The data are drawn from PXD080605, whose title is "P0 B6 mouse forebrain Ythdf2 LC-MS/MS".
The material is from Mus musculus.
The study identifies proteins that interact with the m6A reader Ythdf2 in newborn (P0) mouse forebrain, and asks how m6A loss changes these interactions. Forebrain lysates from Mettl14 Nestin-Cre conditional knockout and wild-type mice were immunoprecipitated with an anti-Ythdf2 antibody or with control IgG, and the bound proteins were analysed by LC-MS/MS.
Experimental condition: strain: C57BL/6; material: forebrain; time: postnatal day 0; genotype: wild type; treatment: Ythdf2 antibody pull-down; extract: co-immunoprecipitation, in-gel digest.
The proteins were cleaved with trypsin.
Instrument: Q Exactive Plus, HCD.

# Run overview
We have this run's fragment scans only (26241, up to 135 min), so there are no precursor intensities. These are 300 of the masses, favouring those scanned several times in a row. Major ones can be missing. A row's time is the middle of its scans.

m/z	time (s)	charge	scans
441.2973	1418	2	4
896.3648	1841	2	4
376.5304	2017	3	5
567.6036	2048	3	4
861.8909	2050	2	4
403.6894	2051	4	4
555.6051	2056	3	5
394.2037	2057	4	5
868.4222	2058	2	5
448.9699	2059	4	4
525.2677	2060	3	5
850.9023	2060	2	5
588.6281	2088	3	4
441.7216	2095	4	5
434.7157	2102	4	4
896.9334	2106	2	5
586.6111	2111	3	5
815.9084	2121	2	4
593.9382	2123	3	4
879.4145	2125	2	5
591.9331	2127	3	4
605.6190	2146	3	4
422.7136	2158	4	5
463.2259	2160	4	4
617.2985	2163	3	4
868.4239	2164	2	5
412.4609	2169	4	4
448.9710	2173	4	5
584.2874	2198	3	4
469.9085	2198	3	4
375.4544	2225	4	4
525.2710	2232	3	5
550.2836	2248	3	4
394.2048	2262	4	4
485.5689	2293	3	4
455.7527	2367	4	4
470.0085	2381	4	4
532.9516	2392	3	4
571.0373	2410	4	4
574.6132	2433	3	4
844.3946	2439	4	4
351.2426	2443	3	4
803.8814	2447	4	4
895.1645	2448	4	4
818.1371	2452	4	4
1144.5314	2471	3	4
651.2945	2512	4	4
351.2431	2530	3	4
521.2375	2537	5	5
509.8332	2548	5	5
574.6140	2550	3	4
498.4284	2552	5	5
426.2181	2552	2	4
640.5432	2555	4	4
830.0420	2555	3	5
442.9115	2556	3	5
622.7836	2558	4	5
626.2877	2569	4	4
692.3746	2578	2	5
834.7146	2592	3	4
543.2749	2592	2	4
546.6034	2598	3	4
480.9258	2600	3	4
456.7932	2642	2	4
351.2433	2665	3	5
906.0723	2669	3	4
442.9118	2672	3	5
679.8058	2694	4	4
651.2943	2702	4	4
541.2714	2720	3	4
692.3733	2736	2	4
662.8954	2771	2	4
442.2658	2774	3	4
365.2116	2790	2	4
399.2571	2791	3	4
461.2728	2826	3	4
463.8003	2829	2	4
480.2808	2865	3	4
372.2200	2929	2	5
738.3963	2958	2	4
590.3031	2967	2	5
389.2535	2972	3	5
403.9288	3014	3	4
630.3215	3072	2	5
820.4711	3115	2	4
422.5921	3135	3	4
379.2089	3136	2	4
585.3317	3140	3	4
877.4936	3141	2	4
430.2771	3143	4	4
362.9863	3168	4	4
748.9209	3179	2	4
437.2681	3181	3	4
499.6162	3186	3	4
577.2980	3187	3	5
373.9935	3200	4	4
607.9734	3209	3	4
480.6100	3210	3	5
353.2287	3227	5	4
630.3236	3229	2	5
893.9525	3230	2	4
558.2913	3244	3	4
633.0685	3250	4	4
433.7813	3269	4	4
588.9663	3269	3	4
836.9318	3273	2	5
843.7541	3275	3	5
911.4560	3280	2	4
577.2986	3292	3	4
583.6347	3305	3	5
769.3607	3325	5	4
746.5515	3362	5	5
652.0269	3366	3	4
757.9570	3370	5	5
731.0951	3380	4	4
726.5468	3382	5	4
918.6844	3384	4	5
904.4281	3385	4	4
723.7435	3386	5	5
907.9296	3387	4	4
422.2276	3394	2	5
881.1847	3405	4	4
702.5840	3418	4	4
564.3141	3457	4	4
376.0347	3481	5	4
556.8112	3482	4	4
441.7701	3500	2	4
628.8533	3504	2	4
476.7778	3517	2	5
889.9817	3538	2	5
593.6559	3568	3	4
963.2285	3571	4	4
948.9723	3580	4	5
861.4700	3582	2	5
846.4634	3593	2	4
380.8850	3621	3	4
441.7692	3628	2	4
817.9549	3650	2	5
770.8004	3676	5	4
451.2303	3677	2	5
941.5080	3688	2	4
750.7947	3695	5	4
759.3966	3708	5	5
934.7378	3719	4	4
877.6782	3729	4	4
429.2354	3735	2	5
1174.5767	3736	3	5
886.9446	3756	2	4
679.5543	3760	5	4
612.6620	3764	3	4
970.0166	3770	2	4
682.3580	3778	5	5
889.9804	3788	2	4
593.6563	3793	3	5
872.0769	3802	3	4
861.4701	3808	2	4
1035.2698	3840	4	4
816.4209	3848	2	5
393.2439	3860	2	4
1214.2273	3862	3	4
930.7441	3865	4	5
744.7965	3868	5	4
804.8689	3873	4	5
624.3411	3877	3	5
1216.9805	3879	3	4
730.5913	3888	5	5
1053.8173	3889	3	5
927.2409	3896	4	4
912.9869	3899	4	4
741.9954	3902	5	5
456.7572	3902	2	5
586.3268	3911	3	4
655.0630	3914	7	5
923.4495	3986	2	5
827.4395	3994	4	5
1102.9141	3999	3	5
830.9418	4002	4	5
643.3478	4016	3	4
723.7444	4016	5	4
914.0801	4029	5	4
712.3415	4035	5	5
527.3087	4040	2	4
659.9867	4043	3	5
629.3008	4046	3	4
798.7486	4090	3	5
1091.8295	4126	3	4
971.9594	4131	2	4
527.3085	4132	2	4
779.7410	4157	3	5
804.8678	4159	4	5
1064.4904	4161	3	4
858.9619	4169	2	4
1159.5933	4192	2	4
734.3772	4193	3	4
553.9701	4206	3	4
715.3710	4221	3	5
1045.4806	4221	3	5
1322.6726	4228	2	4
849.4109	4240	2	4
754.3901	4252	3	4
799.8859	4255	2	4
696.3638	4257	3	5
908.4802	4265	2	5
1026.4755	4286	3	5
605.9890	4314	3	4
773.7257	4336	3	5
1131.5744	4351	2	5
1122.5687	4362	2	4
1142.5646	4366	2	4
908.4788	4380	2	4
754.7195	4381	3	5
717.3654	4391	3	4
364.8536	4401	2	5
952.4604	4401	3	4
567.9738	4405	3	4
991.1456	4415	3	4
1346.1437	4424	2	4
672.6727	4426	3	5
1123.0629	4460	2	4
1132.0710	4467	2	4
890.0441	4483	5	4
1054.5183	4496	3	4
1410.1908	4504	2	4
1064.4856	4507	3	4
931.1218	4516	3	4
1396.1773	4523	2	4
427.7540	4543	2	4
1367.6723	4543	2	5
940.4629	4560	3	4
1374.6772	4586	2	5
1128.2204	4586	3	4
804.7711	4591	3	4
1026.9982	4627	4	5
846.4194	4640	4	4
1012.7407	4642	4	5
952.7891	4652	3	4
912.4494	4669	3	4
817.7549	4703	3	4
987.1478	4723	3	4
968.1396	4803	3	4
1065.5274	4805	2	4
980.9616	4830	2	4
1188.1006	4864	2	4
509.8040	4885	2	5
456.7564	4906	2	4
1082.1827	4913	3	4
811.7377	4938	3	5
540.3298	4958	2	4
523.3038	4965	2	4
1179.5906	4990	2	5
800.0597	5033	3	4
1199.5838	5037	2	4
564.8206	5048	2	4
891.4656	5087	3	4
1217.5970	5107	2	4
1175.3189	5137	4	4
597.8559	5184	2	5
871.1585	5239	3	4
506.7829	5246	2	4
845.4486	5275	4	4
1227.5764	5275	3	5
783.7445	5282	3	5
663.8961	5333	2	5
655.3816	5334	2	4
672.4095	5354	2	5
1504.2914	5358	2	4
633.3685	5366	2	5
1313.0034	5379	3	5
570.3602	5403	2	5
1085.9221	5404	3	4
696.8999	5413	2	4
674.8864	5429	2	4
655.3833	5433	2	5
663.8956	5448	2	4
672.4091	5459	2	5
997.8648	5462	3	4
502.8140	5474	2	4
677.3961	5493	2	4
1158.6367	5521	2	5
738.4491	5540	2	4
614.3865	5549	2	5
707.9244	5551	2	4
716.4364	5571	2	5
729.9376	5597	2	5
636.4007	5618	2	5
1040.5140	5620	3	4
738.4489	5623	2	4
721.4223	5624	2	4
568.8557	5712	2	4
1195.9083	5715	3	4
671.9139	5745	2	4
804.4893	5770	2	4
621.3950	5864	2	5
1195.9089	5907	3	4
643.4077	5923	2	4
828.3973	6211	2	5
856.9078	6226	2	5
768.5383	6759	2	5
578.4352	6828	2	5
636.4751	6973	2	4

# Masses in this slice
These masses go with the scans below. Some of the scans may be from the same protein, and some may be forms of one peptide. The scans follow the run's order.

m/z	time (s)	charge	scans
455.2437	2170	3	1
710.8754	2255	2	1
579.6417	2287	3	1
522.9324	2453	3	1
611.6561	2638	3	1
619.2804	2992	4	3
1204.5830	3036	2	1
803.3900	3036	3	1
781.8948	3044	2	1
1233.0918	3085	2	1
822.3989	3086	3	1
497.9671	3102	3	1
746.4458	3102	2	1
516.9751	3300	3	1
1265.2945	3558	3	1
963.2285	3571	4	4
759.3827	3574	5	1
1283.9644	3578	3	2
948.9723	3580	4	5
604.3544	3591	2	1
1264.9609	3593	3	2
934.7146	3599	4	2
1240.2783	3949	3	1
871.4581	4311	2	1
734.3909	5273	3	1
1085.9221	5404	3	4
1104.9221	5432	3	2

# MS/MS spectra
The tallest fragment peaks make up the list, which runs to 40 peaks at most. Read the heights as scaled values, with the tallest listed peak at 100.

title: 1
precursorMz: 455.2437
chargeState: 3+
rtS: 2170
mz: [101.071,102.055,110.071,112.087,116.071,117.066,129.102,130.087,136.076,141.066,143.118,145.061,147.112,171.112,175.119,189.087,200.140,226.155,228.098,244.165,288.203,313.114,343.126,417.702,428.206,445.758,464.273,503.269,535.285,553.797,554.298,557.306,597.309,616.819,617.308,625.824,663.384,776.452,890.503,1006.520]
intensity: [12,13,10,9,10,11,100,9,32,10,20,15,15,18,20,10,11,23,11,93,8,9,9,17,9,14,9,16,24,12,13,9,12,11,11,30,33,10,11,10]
Peak assignments:
- y1, 147.112
- y2, 244.165
- y4, 535.285
- y5, 663.384
- y6, 776.452
- y7, 890.503
- y7^2+, 445.758
- y8^2+, 503.269
- y9^2+, 553.797
- y10^2+, 597.309
- y11^2+, 625.824
- b2, 171.112
- y1-H2O, 129.102
- y1-NH3, 130.087
- y2-H2O, 226.155
- y11-H2O^2+, 616.819
- y11-NH3^2+, 617.308
- a2, 143.118
- internal-GS-CO, 117.066
- internal-GS, 145.061
- internal-ST, 189.087
- Imm-Q, 101.071
- Imm-Y, 136.076
- y9^2+ M+1, 554.298
Best match: IGSTDNIKYQPK, probability 99%
From: Microtubule-associated protein 2 (Map2, P20357)

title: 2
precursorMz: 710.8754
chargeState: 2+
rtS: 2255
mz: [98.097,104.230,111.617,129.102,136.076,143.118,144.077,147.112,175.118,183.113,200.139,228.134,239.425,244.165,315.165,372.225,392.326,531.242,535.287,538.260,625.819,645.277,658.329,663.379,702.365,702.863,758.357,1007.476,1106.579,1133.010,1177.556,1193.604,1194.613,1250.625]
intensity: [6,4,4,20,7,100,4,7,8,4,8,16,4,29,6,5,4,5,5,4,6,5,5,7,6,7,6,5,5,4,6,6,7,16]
Relative to scan 1, the neutral mass is about 57.03 Da heavier. Shared peaks include scan 1's y1, y2, y4, y5 and y11^2+. Shifted by that mass: scan 1's b2 to 228.134.
Peak assignments:
- y1, 147.112
- y2, 244.165
- y3, 372.225
- y4, 535.287
- y5, 663.379
- y9, 1106.579
- y10, 1193.604
- y11, 1250.625
- y11^2+, 625.819
- b2, 228.134
- b3, 315.165
- b5, 531.242
- b6, 645.277
- b7, 758.357
- y1-H2O, 129.102
- a1, 143.118
- a2, 200.139
- parent-NH3^2+, 702.365
- Imm-Y, 136.076
- parent-NH3^2+ M+1, 702.863
- y10 M+1, 1194.613
Best match: [Carbamidomethyl]-IGSTDNIKYQPK, probability 90%
From: Microtubule-associated protein 2 (Map2, P20357)

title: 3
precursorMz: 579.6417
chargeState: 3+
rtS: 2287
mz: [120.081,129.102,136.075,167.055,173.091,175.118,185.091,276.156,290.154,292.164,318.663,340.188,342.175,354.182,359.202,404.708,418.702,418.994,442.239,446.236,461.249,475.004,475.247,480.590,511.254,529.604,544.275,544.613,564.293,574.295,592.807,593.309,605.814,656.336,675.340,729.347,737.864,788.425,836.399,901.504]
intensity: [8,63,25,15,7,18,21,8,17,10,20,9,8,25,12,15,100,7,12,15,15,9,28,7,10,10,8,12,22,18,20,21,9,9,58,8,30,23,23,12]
Peak assignments:
- y1, 175.118
- y3, 359.202
- y4, 446.236
- y5, 574.295
- y6, 675.340
- y7, 788.425
- y8, 901.504
- b4, 442.239
- b5^2+, 290.154
- b6^2+, 318.663
- b7^2+, 354.182
- b8, 836.399
- b8^2+, 418.702
- b9^2+, 475.247
- y3-NH3, 342.175
- internal-SP, 185.091
Best match: ARVDHGAEIITQSPSR, probability 99%
From: Microtubule-associated protein 2 (Map2, P20357)

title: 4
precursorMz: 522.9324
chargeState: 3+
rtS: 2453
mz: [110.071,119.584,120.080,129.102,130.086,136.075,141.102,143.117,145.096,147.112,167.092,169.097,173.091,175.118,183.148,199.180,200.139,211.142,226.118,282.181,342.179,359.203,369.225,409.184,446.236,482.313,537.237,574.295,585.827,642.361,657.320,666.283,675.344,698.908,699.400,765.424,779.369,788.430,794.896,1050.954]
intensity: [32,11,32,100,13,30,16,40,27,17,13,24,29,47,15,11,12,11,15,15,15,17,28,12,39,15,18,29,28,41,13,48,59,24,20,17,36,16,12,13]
Relative to scan 3, this peptide measures about 170.13 Da lighter. Recurring here: that scan's y1, y3, y4, y5, y6 and y7. Shifted by that mass: that scan's b8 to 666.283 (b6 here).
Peak assignments:
- y1, 175.118
- y3, 359.203
- y4, 446.236
- y5, 574.295
- y6, 675.344
- y7, 788.430
- b3, 409.184
- b5, 537.237
- b6, 666.283
- b7, 779.369
- y3-NH3, 342.179
- a1, 129.102
- Imm-H, 110.071
Best match: [Carbamidomethyl]-VDHGAEIITQSPSR, probability 50% / VDH[Carbamidomethyl]GAEIITQSPSR, probability 15% / VD[Carbamidomethyl]HGAEIITQSPSR, probability 5%
From: Microtubule-associated protein 2 (Map2, P20357), if the peptide is right

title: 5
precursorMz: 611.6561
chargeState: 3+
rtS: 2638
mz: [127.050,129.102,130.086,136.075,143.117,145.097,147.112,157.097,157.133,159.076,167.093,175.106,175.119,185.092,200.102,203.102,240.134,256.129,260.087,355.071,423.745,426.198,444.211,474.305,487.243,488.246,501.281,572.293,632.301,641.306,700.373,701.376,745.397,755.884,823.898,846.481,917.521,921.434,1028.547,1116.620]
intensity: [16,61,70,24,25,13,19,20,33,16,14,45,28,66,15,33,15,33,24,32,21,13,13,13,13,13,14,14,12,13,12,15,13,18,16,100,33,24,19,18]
Peak assignments:
- y1, 147.112
- y4, 474.305
- y8, 846.481
- y8^2+, 423.745
- y9, 917.521
- y11, 1116.620
- y14^2+, 701.376
- b2, 203.102
- y1-H2O, 129.102
- y1-NH3, 130.086
- y10-NH3, 1028.547
- b2-H2O, 185.092
- b3-H2O, 256.129
- a2, 175.106
- internal-AS, 159.076
- internal-AQ, 200.102
- internal-SGD, 260.087
- internal-PGAFK, 501.281
Best match: TTAASGDLAQAPGAFKQAK, probability 90%
From: Microtubule-associated protein 2 (Map2, P20357)

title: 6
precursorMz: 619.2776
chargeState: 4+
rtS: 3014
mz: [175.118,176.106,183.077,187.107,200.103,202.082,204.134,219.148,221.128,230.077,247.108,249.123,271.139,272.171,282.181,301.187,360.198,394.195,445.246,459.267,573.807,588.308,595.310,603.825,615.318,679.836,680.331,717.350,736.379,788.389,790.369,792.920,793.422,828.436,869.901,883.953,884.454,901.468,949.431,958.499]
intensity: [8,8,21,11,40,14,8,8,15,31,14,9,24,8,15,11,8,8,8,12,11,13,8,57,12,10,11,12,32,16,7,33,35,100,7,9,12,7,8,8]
Peak assignments: -
Best match: none found

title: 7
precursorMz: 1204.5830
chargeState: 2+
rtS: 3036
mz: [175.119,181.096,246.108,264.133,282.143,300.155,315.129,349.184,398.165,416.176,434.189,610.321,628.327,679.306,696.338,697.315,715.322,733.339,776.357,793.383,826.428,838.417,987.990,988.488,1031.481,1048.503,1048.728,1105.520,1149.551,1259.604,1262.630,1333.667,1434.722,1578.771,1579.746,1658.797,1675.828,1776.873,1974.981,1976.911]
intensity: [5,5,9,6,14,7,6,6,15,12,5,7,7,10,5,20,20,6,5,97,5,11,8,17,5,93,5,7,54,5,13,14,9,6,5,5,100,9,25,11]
Peak assignments:
- y1, 175.119
- y3, 349.184
- y6, 696.338
- y7, 793.383
- y10, 1048.503
- y11, 1149.551
- y12, 1262.630
- y13, 1333.667
- y14, 1434.722
- y16, 1578.771
- y17, 1675.828
- y17^2+, 838.417
- y18, 1776.873
- y20, 1974.981
- y20^2+, 987.990
- b3, 246.108
- b5, 434.189
- b8, 733.339
- b14, 1259.604
- y6-NH3, 679.306
- y7-NH3, 776.357
- y10-NH3, 1031.481
- y17-NH3, 1658.797
- b4-H2O, 315.129
- b5-H2O, 416.176
- b8-H2O, 715.322
- internal-PPS-H2O, 264.133
- internal-PPS, 282.143
- internal-TPT, 300.155
- y20^2+ M+1, 988.488
Best match: SGTSTPTTPGSTAITPGTPPSYSSR, probability 99%
From: Microtubule-associated protein 2 (Map2, P20357)

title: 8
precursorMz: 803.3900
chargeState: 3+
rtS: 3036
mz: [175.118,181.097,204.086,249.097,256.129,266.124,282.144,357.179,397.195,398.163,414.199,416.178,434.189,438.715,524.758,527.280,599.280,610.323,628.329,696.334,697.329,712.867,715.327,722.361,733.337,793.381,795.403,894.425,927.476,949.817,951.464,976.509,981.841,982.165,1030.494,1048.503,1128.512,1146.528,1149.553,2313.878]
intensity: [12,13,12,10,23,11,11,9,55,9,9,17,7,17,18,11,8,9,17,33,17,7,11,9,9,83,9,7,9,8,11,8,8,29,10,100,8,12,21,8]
Same neutral mass as scan 7, at another charge and at about the same time. Shared peaks include scan 7's b5, b8, y1, y6, y7, y10 and y11.
Peak assignments:
- y1, 175.118
- y5, 599.280
- y6, 696.334
- y7, 793.381
- y7^2+, 397.195
- y8, 894.425
- y9, 951.464
- y10, 1048.503
- y10^2+, 524.758
- y11, 1149.553
- b5, 434.189
- b8, 733.337
- b13, 1146.528
- y8-H2O^2+, 438.715
- y10-H2O, 1030.494
- b5-H2O, 416.178
- b8-H2O, 715.327
- b13-H2O, 1128.512
- internal-TPG, 256.129
- internal-PPS, 282.144
- internal-TTPG, 357.179
- internal-PGSTA, 414.199
- internal-PGSTAI, 527.280
Best match: SGTSTPTTPGSTAITPGTPPSYSSR, probability 90%
From: Microtubule-associated protein 2 (Map2, P20357)

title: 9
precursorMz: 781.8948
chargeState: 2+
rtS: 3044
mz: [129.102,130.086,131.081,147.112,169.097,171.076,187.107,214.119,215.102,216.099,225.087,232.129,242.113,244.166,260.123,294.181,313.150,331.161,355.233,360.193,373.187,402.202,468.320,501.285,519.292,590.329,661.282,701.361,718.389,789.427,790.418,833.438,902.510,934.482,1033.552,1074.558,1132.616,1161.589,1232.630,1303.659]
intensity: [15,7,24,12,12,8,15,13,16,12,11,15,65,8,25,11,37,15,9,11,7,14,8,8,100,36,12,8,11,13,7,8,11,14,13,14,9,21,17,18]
Peak assignments:
- y1, 147.112
- y2, 294.181
- y5, 519.292
- y6, 590.329
- y7, 718.389
- y8, 789.427
- y9, 902.510
- y11, 1074.558
- y12, 1161.589
- y13, 1232.630
- y14, 1303.659
- b2, 260.123
- b3, 331.161
- b4, 402.202
- b7, 661.282
- y1-H2O, 129.102
- y1-NH3, 130.086
- y7-NH3, 701.361
- b2-H2O, 242.113
- b3-H2O, 313.150
- a1, 131.081
- a2, 232.129
- internal-AP, 169.097
- internal-ASG, 216.099
- internal-PGAF, 373.187
Best match: [Carbamidomethyl]-TTAASGDLAQAPGAFK, probability 70%
From: Microtubule-associated protein 2 (Map2, P20357), if the peptide is right

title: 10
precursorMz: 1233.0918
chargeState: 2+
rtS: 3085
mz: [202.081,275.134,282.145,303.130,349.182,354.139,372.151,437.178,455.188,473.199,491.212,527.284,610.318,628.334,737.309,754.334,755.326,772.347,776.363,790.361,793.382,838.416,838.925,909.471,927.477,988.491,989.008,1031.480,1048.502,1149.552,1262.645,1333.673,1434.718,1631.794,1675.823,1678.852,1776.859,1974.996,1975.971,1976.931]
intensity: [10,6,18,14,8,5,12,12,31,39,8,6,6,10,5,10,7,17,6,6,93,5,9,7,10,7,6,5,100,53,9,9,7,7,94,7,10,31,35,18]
Relative to scan 7, the neutral mass is about 57.02 Da heavier. Recurring here: that scan's y10, y11, y12, y13, y14, y17, y17^2+ and y18. Shifted by that mass: scan 7's b3 to 303.130, b5 to 491.212, b8 to 790.361.
Peak assignments:
- y3, 349.182
- y7, 793.382
- y10, 1048.502
- y11, 1149.552
- y12, 1262.645
- y13, 1333.673
- y14, 1434.718
- y17, 1675.823
- y17^2+, 838.416
- y18, 1776.859
- b2, 202.081
- b3, 303.130
- b5, 491.212
- b8, 790.361
- y7-NH3, 776.363
- b4-H2O, 372.151
- b5-H2O, 473.199
- b8-H2O, 772.347
- a3, 275.134
- internal-PPS, 282.145
- internal-PGSTAI, 527.284
- y17^2+ M+1, 838.925
Best match: [Carbamidomethyl]-SGTSTPTTPGSTAITPGTPPSYSSR, probability 70%
From: Microtubule-associated protein 2 (Map2, P20357), if the peptide is right

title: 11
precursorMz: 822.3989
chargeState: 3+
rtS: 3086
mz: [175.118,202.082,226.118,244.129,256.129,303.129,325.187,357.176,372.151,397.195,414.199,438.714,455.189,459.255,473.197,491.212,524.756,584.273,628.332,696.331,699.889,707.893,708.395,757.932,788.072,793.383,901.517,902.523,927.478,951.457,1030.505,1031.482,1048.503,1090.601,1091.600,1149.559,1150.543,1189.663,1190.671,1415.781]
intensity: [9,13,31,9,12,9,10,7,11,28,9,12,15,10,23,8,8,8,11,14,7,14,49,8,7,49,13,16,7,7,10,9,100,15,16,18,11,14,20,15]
Peak assignments:
- y1, 175.118
- y6, 696.331
- y7, 793.383
- y7^2+, 397.195
- y9, 951.457
- y10, 1048.503
- y10^2+, 524.756
- y11, 1149.559
- b2, 202.082
- b3, 303.129
- b5, 491.212
- y8-H2O^2+, 438.714
- y10-H2O, 1030.505
- b4-H2O, 372.151
- b5-H2O, 473.197
- internal-TPG, 256.129
- internal-TTPG, 357.176
- internal-PGSTA, 414.199
Best match: [Carbamidomethyl]-SGTSTPTTPGSTAITPGTPPSYSSR, probability 35%
From: Microtubule-associated protein 2 (Map2, P20357), if the peptide is right

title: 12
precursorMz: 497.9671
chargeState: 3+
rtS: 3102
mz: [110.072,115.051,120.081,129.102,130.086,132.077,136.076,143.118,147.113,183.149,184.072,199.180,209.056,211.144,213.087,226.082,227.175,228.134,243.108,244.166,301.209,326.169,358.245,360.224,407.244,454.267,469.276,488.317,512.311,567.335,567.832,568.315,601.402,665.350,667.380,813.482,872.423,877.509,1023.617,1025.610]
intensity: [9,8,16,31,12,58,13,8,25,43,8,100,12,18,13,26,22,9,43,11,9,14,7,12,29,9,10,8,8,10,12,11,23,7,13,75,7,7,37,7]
Peak assignments:
- y1, 147.113
- y3, 360.224
- y4, 488.317
- y5, 601.402
- y7, 813.482
- y7^2+, 407.244
- y9, 1023.617
- y9^2+, 512.311
- b2, 227.175
- b4, 469.276
- y1-H2O, 129.102
- y1-NH3, 130.086
- y10-H2O^2+, 567.335
- y10-NH3^2+, 567.832
- a2, 199.180
- internal-PL-CO, 183.149
- internal-PL, 211.144
- internal-PD, 213.087
- internal-IN, 228.134
- internal-NQ, 243.108
- internal-LPD, 326.169
- internal-PDLK, 454.267
- internal-PDLKNV, 667.380
Best match: LINQPLPDLKNVK, probability 99%
From: Microtubule-associated protein 2 (Map2, P20357)

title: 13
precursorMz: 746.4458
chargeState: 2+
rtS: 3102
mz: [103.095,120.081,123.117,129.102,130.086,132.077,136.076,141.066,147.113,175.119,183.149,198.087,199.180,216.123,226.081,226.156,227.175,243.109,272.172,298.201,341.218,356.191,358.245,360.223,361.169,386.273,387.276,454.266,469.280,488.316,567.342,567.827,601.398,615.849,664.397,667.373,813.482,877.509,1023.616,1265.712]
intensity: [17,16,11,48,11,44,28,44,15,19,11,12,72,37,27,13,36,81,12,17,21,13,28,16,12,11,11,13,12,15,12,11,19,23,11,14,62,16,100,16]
The same neutral mass as scan 12, in a different charge state and at about the same time. Shared peaks include that scan's b2, b4, y1, y3, y4, y5, y7 and y9.
Peak assignments:
- y1, 147.113
- y3, 360.223
- y4, 488.316
- y5, 601.398
- y7, 813.482
- y9, 1023.616
- y11, 1265.712
- b2, 227.175
- b3, 341.218
- b4, 469.280
- y1-H2O, 129.102
- y1-NH3, 130.086
- y10-H2O^2+, 567.342
- y10-NH3^2+, 567.827
- b12-H2O^2+, 664.397
- a2, 199.180
- internal-NQ, 243.109
- internal-INQ, 356.191
- internal-PDLK, 454.266
- internal-PDLKNV, 667.373
Best match: LINQPLPDLKNVK, probability 99%
From: Microtubule-associated protein 2 (Map2, P20357)

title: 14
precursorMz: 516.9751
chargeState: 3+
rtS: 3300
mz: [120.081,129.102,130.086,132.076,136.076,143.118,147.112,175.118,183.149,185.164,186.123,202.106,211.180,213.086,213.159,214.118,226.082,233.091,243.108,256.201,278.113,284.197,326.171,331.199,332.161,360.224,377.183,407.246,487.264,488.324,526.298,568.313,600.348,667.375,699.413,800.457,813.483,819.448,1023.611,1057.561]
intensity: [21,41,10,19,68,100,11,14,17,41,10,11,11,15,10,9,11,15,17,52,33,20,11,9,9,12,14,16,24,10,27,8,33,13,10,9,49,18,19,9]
Relative to scan 12, this peptide measures about 57.02 Da heavier. Shared peaks include that scan's y1, y3, y4, y7, y7^2+ and y9. Moved by the same mass: scan 12's b2 to 284.197, b4 to 526.298.
Peak assignments:
- y1, 147.112
- y3, 360.224
- y4, 488.324
- y7, 813.483
- y7^2+, 407.246
- y9, 1023.611
- b2, 284.197
- b4, 526.298
- y1-H2O, 129.102
- y1-NH3, 130.086
- a1, 143.118
- a2, 256.201
- internal-LPD, 326.171
- internal-PDLKN, 568.313
- internal-PDLKNV, 667.375
Best match: [Carbamidomethyl]-LINQPLPDLKNVK, probability 70%
From: Microtubule-associated protein 2 (Map2, P20357), if the peptide is right

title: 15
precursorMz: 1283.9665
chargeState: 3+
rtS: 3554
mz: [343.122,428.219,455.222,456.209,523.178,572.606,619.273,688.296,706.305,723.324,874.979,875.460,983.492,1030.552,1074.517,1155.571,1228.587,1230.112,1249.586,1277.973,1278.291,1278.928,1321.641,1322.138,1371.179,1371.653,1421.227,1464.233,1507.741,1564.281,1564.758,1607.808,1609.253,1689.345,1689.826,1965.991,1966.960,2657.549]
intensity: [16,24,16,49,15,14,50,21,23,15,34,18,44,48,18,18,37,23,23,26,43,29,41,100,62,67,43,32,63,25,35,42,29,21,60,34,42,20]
Peak assignments:
- y17, 1965.991
- y17^2+, 983.492
- y22^2+, 1228.587
- y24^2+, 1321.641
- y25^2+, 1371.179
- y27^2+, 1464.233
- y28^2+, 1507.741
- y29^2+, 1564.281
- y30^2+, 1607.808
- y31^2+, 1689.345
- b7, 723.324
- b4-NH3, 343.122
- b5-H2O, 455.222
- b5-NH3, 456.209
- b6-NH3, 619.273
- b7-NH3, 706.305
- parent-H2O^3+, 1277.973
- parent-NH3^3+, 1278.291
- y24^2+ M+1, 1322.138
Best match: QSSGLYSLSSVVSVTSSSQPVTC[Carbamidomethyl]NVAHPATNTK[Glutaryl]VDK, probability 25% / QSSGLYSLSSVVSVTSSSQPVTC[Carbamidomethyl]NVAHPATNTKVDK[Glutaryl], probability 10%

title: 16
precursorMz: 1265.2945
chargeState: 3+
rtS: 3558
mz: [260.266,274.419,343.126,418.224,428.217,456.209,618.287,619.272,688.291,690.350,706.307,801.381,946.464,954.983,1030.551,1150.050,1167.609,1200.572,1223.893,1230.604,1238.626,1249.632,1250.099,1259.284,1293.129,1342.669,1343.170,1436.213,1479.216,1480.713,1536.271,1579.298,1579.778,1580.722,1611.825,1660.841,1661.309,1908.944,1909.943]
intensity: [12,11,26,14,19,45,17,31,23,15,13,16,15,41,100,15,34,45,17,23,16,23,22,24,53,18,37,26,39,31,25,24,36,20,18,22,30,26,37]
Peak assignments:
- y17, 1909.943
- y21^2+, 1150.050
- y22^2+, 1200.572
- y23^2+, 1250.099
- y25^2+, 1343.170
- y27^2+, 1436.213
- y29^2+, 1536.271
- y30^2+, 1579.778
- y31^2+, 1661.309
- y17-H2O^2+, 946.464
- b4-NH3, 343.126
- b5-NH3, 456.209
- b6-H2O, 618.287
- b6-NH3, 619.272
- b7-NH3, 706.307
- parent-H2O^3+, 1259.284
Best match: QSSGLYSLSSVVSVTSSSQPVTC[Carbamidomethyl]NVAHPATNTK[Carboxymethyl]VDK, probability 30%

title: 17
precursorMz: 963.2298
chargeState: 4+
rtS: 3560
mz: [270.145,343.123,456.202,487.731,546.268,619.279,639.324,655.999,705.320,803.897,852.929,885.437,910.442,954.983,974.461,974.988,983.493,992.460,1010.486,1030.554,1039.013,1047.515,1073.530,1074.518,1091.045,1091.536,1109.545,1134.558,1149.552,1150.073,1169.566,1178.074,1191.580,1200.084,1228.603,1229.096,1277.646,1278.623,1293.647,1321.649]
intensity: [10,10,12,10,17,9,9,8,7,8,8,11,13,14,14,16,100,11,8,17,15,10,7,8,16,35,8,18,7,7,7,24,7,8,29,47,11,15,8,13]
Peak assignments: -
Best match: none found

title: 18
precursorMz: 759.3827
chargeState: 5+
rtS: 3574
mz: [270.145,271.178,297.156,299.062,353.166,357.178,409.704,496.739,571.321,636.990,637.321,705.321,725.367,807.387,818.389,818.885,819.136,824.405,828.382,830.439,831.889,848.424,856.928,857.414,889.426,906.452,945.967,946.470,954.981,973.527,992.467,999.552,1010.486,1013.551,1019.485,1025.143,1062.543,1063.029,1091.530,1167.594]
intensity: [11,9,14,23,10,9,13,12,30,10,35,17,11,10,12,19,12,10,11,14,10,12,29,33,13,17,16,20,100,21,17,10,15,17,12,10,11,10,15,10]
Peak assignments:
- y9, 973.527
- y10, 1167.594
- y15^2+, 856.928
- y16^2+, 906.452
- y17^2+, 954.981
- y17^3+, 636.990
- y19^2+, 1062.543
- b10, 1010.486
- y15-NH3^2+, 848.424
- y17-H2O^2+, 945.967
- y17-NH3^2+, 946.470
- b7-H2O, 705.321
- b8-H2O, 818.389
- b10-H2O, 992.467
- b11-H2O, 1091.530
- internal-PAT, 270.145
Best match: QSSGLYSLSSVVSVTSSSQPVTC[Carbamidomethyl]NVAH[Carbamidomethyl]PATNTKVDK, probability 35%

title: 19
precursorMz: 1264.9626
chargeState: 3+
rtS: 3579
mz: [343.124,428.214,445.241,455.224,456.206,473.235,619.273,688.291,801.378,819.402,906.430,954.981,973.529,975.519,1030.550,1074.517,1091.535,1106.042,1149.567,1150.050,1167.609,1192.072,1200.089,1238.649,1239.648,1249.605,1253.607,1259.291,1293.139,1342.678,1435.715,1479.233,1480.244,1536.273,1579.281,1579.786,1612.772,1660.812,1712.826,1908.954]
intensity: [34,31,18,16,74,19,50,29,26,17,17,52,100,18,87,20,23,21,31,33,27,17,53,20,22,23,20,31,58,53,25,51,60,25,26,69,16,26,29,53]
Peak assignments:
- y9, 973.529
- y10, 1167.609
- y11, 1238.649
- y15, 1712.826
- y17, 1908.954
- y17^2+, 954.981
- y20^2+, 1106.042
- y21^2+, 1149.567
- y22^2+, 1200.089
- y23^2+, 1249.605
- y24^2+, 1293.139
- y25^2+, 1342.678
- y27^2+, 1435.715
- y28^2+, 1479.233
- y30^2+, 1579.281
- y31^2+, 1660.812
- b5, 473.235
- b4-NH3, 343.124
- b5-H2O, 455.224
- b5-NH3, 456.206
- b6-NH3, 619.273
- b9-NH3, 906.430
- b11-H2O, 1091.535
- a5, 445.241
- parent-NH3^3+, 1259.291
- y11 M+1, 1239.648
- y30^2+ M+1, 1579.786
Best match: QSSGLYSLSSVVSVTSSSQPVTC[Carbamidomethyl]NVAH[Carbamidomethyl]PATNTKVDK, probability 20% / QSSGLYSLSSVVSVTSSSQPVTC[Carbamidomethyl]NVAHPATNTKVD[Carbamidomethyl]K, probability 10% / QSSGLYSLSSVVSVTSSSQPVTC[Carbamidomethyl]NVAHPATNTK[Carbamidomethyl]VDK, probability 5%

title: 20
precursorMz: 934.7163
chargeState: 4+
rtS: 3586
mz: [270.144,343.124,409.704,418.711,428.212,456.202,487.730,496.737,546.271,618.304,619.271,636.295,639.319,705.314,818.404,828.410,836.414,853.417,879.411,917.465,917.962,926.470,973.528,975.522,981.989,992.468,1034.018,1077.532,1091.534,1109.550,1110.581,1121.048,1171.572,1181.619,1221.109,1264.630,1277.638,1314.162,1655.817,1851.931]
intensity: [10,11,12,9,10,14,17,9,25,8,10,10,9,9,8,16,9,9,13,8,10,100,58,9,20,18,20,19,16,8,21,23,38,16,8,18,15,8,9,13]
Peak assignments:
- y9, 973.528
- y10, 1110.581
- y11, 1181.619
- y15, 1655.817
- y15^2+, 828.410
- y17, 1851.931
- y17^2+, 926.470
- y19^2+, 1034.018
- y20^2+, 1077.532
- y21^2+, 1121.048
- y22^2+, 1171.572
- y23^2+, 1221.109
- y24^2+, 1264.630
- y25^2+, 1314.162
- b6, 636.295
- b8, 836.414
- b11, 1109.550
- y17-H2O^2+, 917.465
- y17-NH3^2+, 917.962
- y18-NH3^2+, 981.989
- b4-NH3, 343.124
- b5-NH3, 456.202
- b6-NH3, 619.271
- b7-H2O, 705.314
- b8-H2O, 818.404
- b10-H2O, 992.468
- b11-H2O, 1091.534
- b13-H2O, 1277.638
- internal-PAT, 270.144
Best match: QSSGLYSLSSVVSVTSSSQPVTC[Carbamidomethyl]NVAHPATNTKVDK, probability 90%

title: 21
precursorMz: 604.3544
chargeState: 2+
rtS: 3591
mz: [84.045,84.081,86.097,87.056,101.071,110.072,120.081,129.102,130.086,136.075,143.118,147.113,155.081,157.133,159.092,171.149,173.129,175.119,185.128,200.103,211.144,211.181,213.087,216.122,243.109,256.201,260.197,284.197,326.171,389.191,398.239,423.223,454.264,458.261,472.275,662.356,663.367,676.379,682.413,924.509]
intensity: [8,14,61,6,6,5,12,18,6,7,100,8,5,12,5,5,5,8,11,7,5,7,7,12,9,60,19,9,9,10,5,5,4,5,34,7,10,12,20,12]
Peak assignments:
- y1, 147.113
- y2, 260.197
- y4, 472.275
- y6, 682.413
- y8, 924.509
- b2, 284.197
- b3, 398.239
- y1-H2O, 129.102
- y1-NH3, 130.086
- y4-H2O, 454.264
- a1, 143.118
- a2, 256.201
- internal-PL, 211.144
- internal-PD, 213.087
- internal-NQ, 243.109
- internal-LPD, 326.171
- internal-PLPD, 423.223
- Imm-Q-NH3, 84.045
- Imm-K-NH3, 84.081
- Imm-L/I, 86.097
- Imm-N, 87.056
- Imm-Q, 101.071
Best match: [Carbamidomethyl]-LINQPLPDLK, probability 70%
From: Microtubule-associated protein 2 (Map2, P20357), if the peptide is right

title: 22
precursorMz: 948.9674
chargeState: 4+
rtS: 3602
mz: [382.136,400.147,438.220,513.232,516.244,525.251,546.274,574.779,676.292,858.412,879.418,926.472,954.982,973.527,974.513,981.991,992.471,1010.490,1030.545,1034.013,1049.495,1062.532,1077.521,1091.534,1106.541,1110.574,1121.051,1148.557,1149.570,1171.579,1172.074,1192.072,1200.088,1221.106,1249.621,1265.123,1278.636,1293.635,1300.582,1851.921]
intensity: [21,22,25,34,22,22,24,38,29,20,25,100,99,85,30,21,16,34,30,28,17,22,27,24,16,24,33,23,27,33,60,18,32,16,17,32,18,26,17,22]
Peak assignments: -
Best match: no reliable match

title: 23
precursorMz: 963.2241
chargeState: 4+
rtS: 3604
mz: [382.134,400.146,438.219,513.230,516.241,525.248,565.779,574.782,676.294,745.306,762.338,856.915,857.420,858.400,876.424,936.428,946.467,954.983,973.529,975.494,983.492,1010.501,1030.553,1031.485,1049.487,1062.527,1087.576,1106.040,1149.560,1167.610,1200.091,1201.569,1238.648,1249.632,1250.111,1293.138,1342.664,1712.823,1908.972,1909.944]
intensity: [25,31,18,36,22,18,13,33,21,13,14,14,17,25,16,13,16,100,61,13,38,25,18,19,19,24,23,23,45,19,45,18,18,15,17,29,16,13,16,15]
Peak assignments: -
Best match: unassigned

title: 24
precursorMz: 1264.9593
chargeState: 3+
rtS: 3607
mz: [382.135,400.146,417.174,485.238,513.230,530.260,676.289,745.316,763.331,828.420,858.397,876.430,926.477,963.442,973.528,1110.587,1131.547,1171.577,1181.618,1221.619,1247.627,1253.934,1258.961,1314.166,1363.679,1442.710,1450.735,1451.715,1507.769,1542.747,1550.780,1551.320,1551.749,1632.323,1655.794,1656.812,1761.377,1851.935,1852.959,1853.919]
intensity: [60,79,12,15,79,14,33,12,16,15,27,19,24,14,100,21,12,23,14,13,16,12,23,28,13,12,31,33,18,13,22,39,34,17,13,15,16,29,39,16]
Peak assignments: -
Best match: unassigned

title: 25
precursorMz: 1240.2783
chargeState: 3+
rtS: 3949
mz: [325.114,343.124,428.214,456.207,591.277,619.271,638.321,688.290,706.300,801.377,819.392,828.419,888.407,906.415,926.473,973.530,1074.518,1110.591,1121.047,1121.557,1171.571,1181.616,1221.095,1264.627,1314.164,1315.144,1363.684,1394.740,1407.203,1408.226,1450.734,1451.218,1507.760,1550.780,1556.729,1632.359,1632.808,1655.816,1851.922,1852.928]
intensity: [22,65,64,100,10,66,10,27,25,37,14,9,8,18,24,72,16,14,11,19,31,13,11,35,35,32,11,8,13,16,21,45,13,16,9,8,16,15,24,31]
Compared with scan 20, the neutral mass is about 17.02 Da lighter. The peaks in common include scan 20's y15^2+, y17, y17^2+, y21^2+, y22^2+, y23^2+, y24^2+ and y25^2+. Moved by the same mass: scan 20's b6 to 619.271, b8 to 819.392.
Peak assignments:
- y9, 973.530
- y10, 1110.591
- y11, 1181.616
- y13, 1394.740
- y15, 1655.816
- y15^2+, 828.419
- y17, 1851.922
- y17^2+, 926.473
- y21^2+, 1121.047
- y22^2+, 1171.571
- y23^2+, 1221.095
- y24^2+, 1264.627
- y25^2+, 1314.164
- y26^2+, 1363.684
- y27^2+, 1407.203
- y28^2+, 1450.734
- y30^2+, 1550.780
- b4, 343.124
- b5, 456.207
- b6, 619.271
- b7, 706.300
- b8, 819.392
- b9, 906.415
- b4-H2O, 325.114
- b7-H2O, 688.290
- b8-H2O, 801.377
- b9-H2O, 888.407
- b11-H2O, 1074.518
- b31-NH3^2+, 1556.729
- a5, 428.214
- a6, 591.277
- y21^2+ M+1, 1121.557
- y17 M+1, 1852.928
Best match: [Gln->pyro-Glu]-QSSGLYSLSSVVSVTSSSQPVTC[Carbamidomethyl]NVAHPATNTKVDK, probability 99%

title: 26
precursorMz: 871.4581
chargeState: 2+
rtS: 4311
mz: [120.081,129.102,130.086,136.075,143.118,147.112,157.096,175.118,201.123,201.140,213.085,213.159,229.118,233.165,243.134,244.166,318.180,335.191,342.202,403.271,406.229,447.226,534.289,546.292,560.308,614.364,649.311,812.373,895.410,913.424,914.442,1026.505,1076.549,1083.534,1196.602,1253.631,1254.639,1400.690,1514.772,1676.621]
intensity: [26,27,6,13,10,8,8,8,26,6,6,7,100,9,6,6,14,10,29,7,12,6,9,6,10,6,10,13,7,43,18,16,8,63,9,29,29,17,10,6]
Peak assignments:
- y1, 147.112
- y3, 335.191
- y4, 406.229
- y5, 534.289
- y6, 649.311
- y7, 812.373
- y8, 913.424
- y9, 1026.505
- y10, 1083.534
- y11, 1196.602
- y12, 1253.631
- y13, 1400.690
- b2, 229.118
- b3, 342.202
- b5, 546.292
- y1-H2O, 129.102
- y1-NH3, 130.086
- y8-H2O, 895.410
- a2, 201.123
- internal-EL, 243.134
- internal-LFG, 318.180
- internal-ELFG, 447.226
- Imm-F, 120.081
- Imm-Y, 136.075
- y12 M+1, 1254.639
Best match: VELFGLGITYDQASTK, probability 99%
From: Microtubule-associated protein 2 (Map2, P20357)

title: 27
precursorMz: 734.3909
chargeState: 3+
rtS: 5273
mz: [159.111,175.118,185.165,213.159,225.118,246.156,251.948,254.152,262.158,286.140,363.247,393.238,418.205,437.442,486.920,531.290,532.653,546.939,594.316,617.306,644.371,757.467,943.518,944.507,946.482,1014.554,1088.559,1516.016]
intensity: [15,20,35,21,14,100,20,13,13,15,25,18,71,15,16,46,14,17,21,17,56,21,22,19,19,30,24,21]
Peak assignments:
- y1, 175.118
- y2, 246.156
- y4, 418.205
- y5, 531.290
- y6, 644.371
- y7, 757.467
- y9, 943.518
- y10, 1014.554
- b2, 213.159
- b9, 946.482
- b11, 1088.559
- a2, 185.165
- internal-VAD, 286.140
Best match: VLSTSTDLEAAVADALLLGDAR, probability 99%
From: Isoform 2 of CLIP-associating protein 1 (Clasp1, Q80TV8-2) (or a close relative)

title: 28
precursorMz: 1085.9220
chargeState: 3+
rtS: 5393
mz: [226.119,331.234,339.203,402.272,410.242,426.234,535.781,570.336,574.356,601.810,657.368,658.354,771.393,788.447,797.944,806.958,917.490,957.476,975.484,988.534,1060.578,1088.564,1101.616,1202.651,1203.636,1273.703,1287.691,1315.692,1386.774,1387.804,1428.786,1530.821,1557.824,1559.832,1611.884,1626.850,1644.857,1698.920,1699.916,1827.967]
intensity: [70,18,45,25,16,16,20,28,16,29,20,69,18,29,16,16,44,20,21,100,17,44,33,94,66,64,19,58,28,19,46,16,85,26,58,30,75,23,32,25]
Peak assignments:
- y3, 331.234
- y4, 402.272
- y6, 574.356
- y8, 788.447
- y9, 917.490
- y10, 988.534
- y11, 1101.616
- y12, 1202.651
- y13, 1273.703
- y14, 1386.774
- y16, 1611.884
- y17, 1698.920
- y18, 1827.967
- b5, 570.336
- b6, 657.368
- b10, 975.484
- b11, 1088.564
- b12^2+, 601.810
- b13, 1315.692
- b13^2+, 658.354
- b14, 1428.786
- b15, 1557.824
- b16, 1644.857
- y16-NH3^2+, 797.944
- b10-H2O, 957.476
- b11-H2O^2+, 535.781
- b16-H2O, 1626.850
- a11, 1060.578
- internal-PQ, 226.119
- internal-PQL, 339.203
- internal-PQLA, 410.242
- internal-SPQL, 426.234
- y17 M+1, 1699.916
Best match: RLSNVSSSGSINLLESPQLATLAEDVTAALAK, probability 99%
From: Microtubule-associated protein 2 (Map2, P20357)

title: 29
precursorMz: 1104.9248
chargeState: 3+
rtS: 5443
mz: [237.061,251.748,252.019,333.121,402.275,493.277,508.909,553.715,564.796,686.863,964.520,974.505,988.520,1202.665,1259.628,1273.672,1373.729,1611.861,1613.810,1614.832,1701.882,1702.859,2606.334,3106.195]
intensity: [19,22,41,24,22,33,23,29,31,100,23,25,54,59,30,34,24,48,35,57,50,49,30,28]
Peak assignments: -
Best match: none found

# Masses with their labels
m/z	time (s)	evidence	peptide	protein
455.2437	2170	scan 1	IGSTDNIKYQPK	Map2
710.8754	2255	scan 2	[Carbamidomethyl]-IGSTDNIKYQPK	Map2
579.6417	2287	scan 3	ARVDHGAEIITQSPSR	Map2
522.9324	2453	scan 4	[Carbamidomethyl]-VDHGAEIITQSPSR (uncertain)	Map2, if the peptide is right
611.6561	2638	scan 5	TTAASGDLAQAPGAFKQAK	Map2
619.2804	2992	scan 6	unassigned	-
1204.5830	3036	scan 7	SGTSTPTTPGSTAITPGTPPSYSSR	Map2
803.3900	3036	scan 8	SGTSTPTTPGSTAITPGTPPSYSSR	Map2
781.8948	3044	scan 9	[Carbamidomethyl]-TTAASGDLAQAPGAFK (uncertain)	Map2, if the peptide is right
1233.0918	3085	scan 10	[Carbamidomethyl]-SGTSTPTTPGSTAITPGTPPSYSSR (uncertain)	Map2, if the peptide is right
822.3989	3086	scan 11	[Carbamidomethyl]-SGTSTPTTPGSTAITPGTPPSYSSR (only a guess)	Map2, if the peptide is right
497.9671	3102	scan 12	LINQPLPDLKNVK	Map2
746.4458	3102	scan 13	LINQPLPDLKNVK	Map2
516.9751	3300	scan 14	[Carbamidomethyl]-LINQPLPDLKNVK (uncertain)	Map2, if the peptide is right
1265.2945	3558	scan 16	QSSGLYSLSSVVSVTSSSQPVTC[Carbamidomethyl]NVAHPATNTK[Carboxymethyl]VDK (only a guess)	-
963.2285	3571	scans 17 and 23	unassigned	-
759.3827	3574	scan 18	QSSGLYSLSSVVSVTSSSQPVTC[Carbamidomethyl]NVAH[Carbamidomethyl]PATNTKVDK (only a guess)	-
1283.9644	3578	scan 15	QSSGLYSLSSVVSVTSSSQPVTC[Carbamidomethyl]NVAHPATNTK[Glutaryl]VDK (only a guess)	-
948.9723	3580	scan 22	unassigned	-
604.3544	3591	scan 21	[Carbamidomethyl]-LINQPLPDLK (uncertain)	Map2, if the peptide is right
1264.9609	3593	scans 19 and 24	QSSGLYSLSSVVSVTSSSQPVTC[Carbamidomethyl]NVAH[Carbamidomethyl]PATNTKVDK (only a guess)	-
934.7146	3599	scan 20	QSSGLYSLSSVVSVTSSSQPVTC[Carbamidomethyl]NVAHPATNTKVDK	-
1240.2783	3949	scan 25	[Gln->pyro-Glu]-QSSGLYSLSSVVSVTSSSQPVTC[Carbamidomethyl]NVAHPATNTKVDK	-
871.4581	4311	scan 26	VELFGLGITYDQASTK	Map2
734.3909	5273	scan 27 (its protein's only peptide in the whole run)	VLSTSTDLEAAVADALLLGDAR	Clasp1 (or a close relative) (rests on one peptide)
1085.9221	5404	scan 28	RLSNVSSSGSINLLESPQLATLAEDVTAALAK	Map2
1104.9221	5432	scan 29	unassigned	-

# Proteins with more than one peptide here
- Scans 1, 2, 3, 5, 7, 8, 12, 13, 26 and 28: 7 peptides of Microtubule-associated protein 2 (Map2, P20357). These scans cover residues 989-1004, 1511-1529, 1592-1616, 1663-1675, 1678-1689, 1771-1786 and 1794-1825 of its 1828 residues. Scans 4, 9, 10, 11, 14 and 21 may belong here too.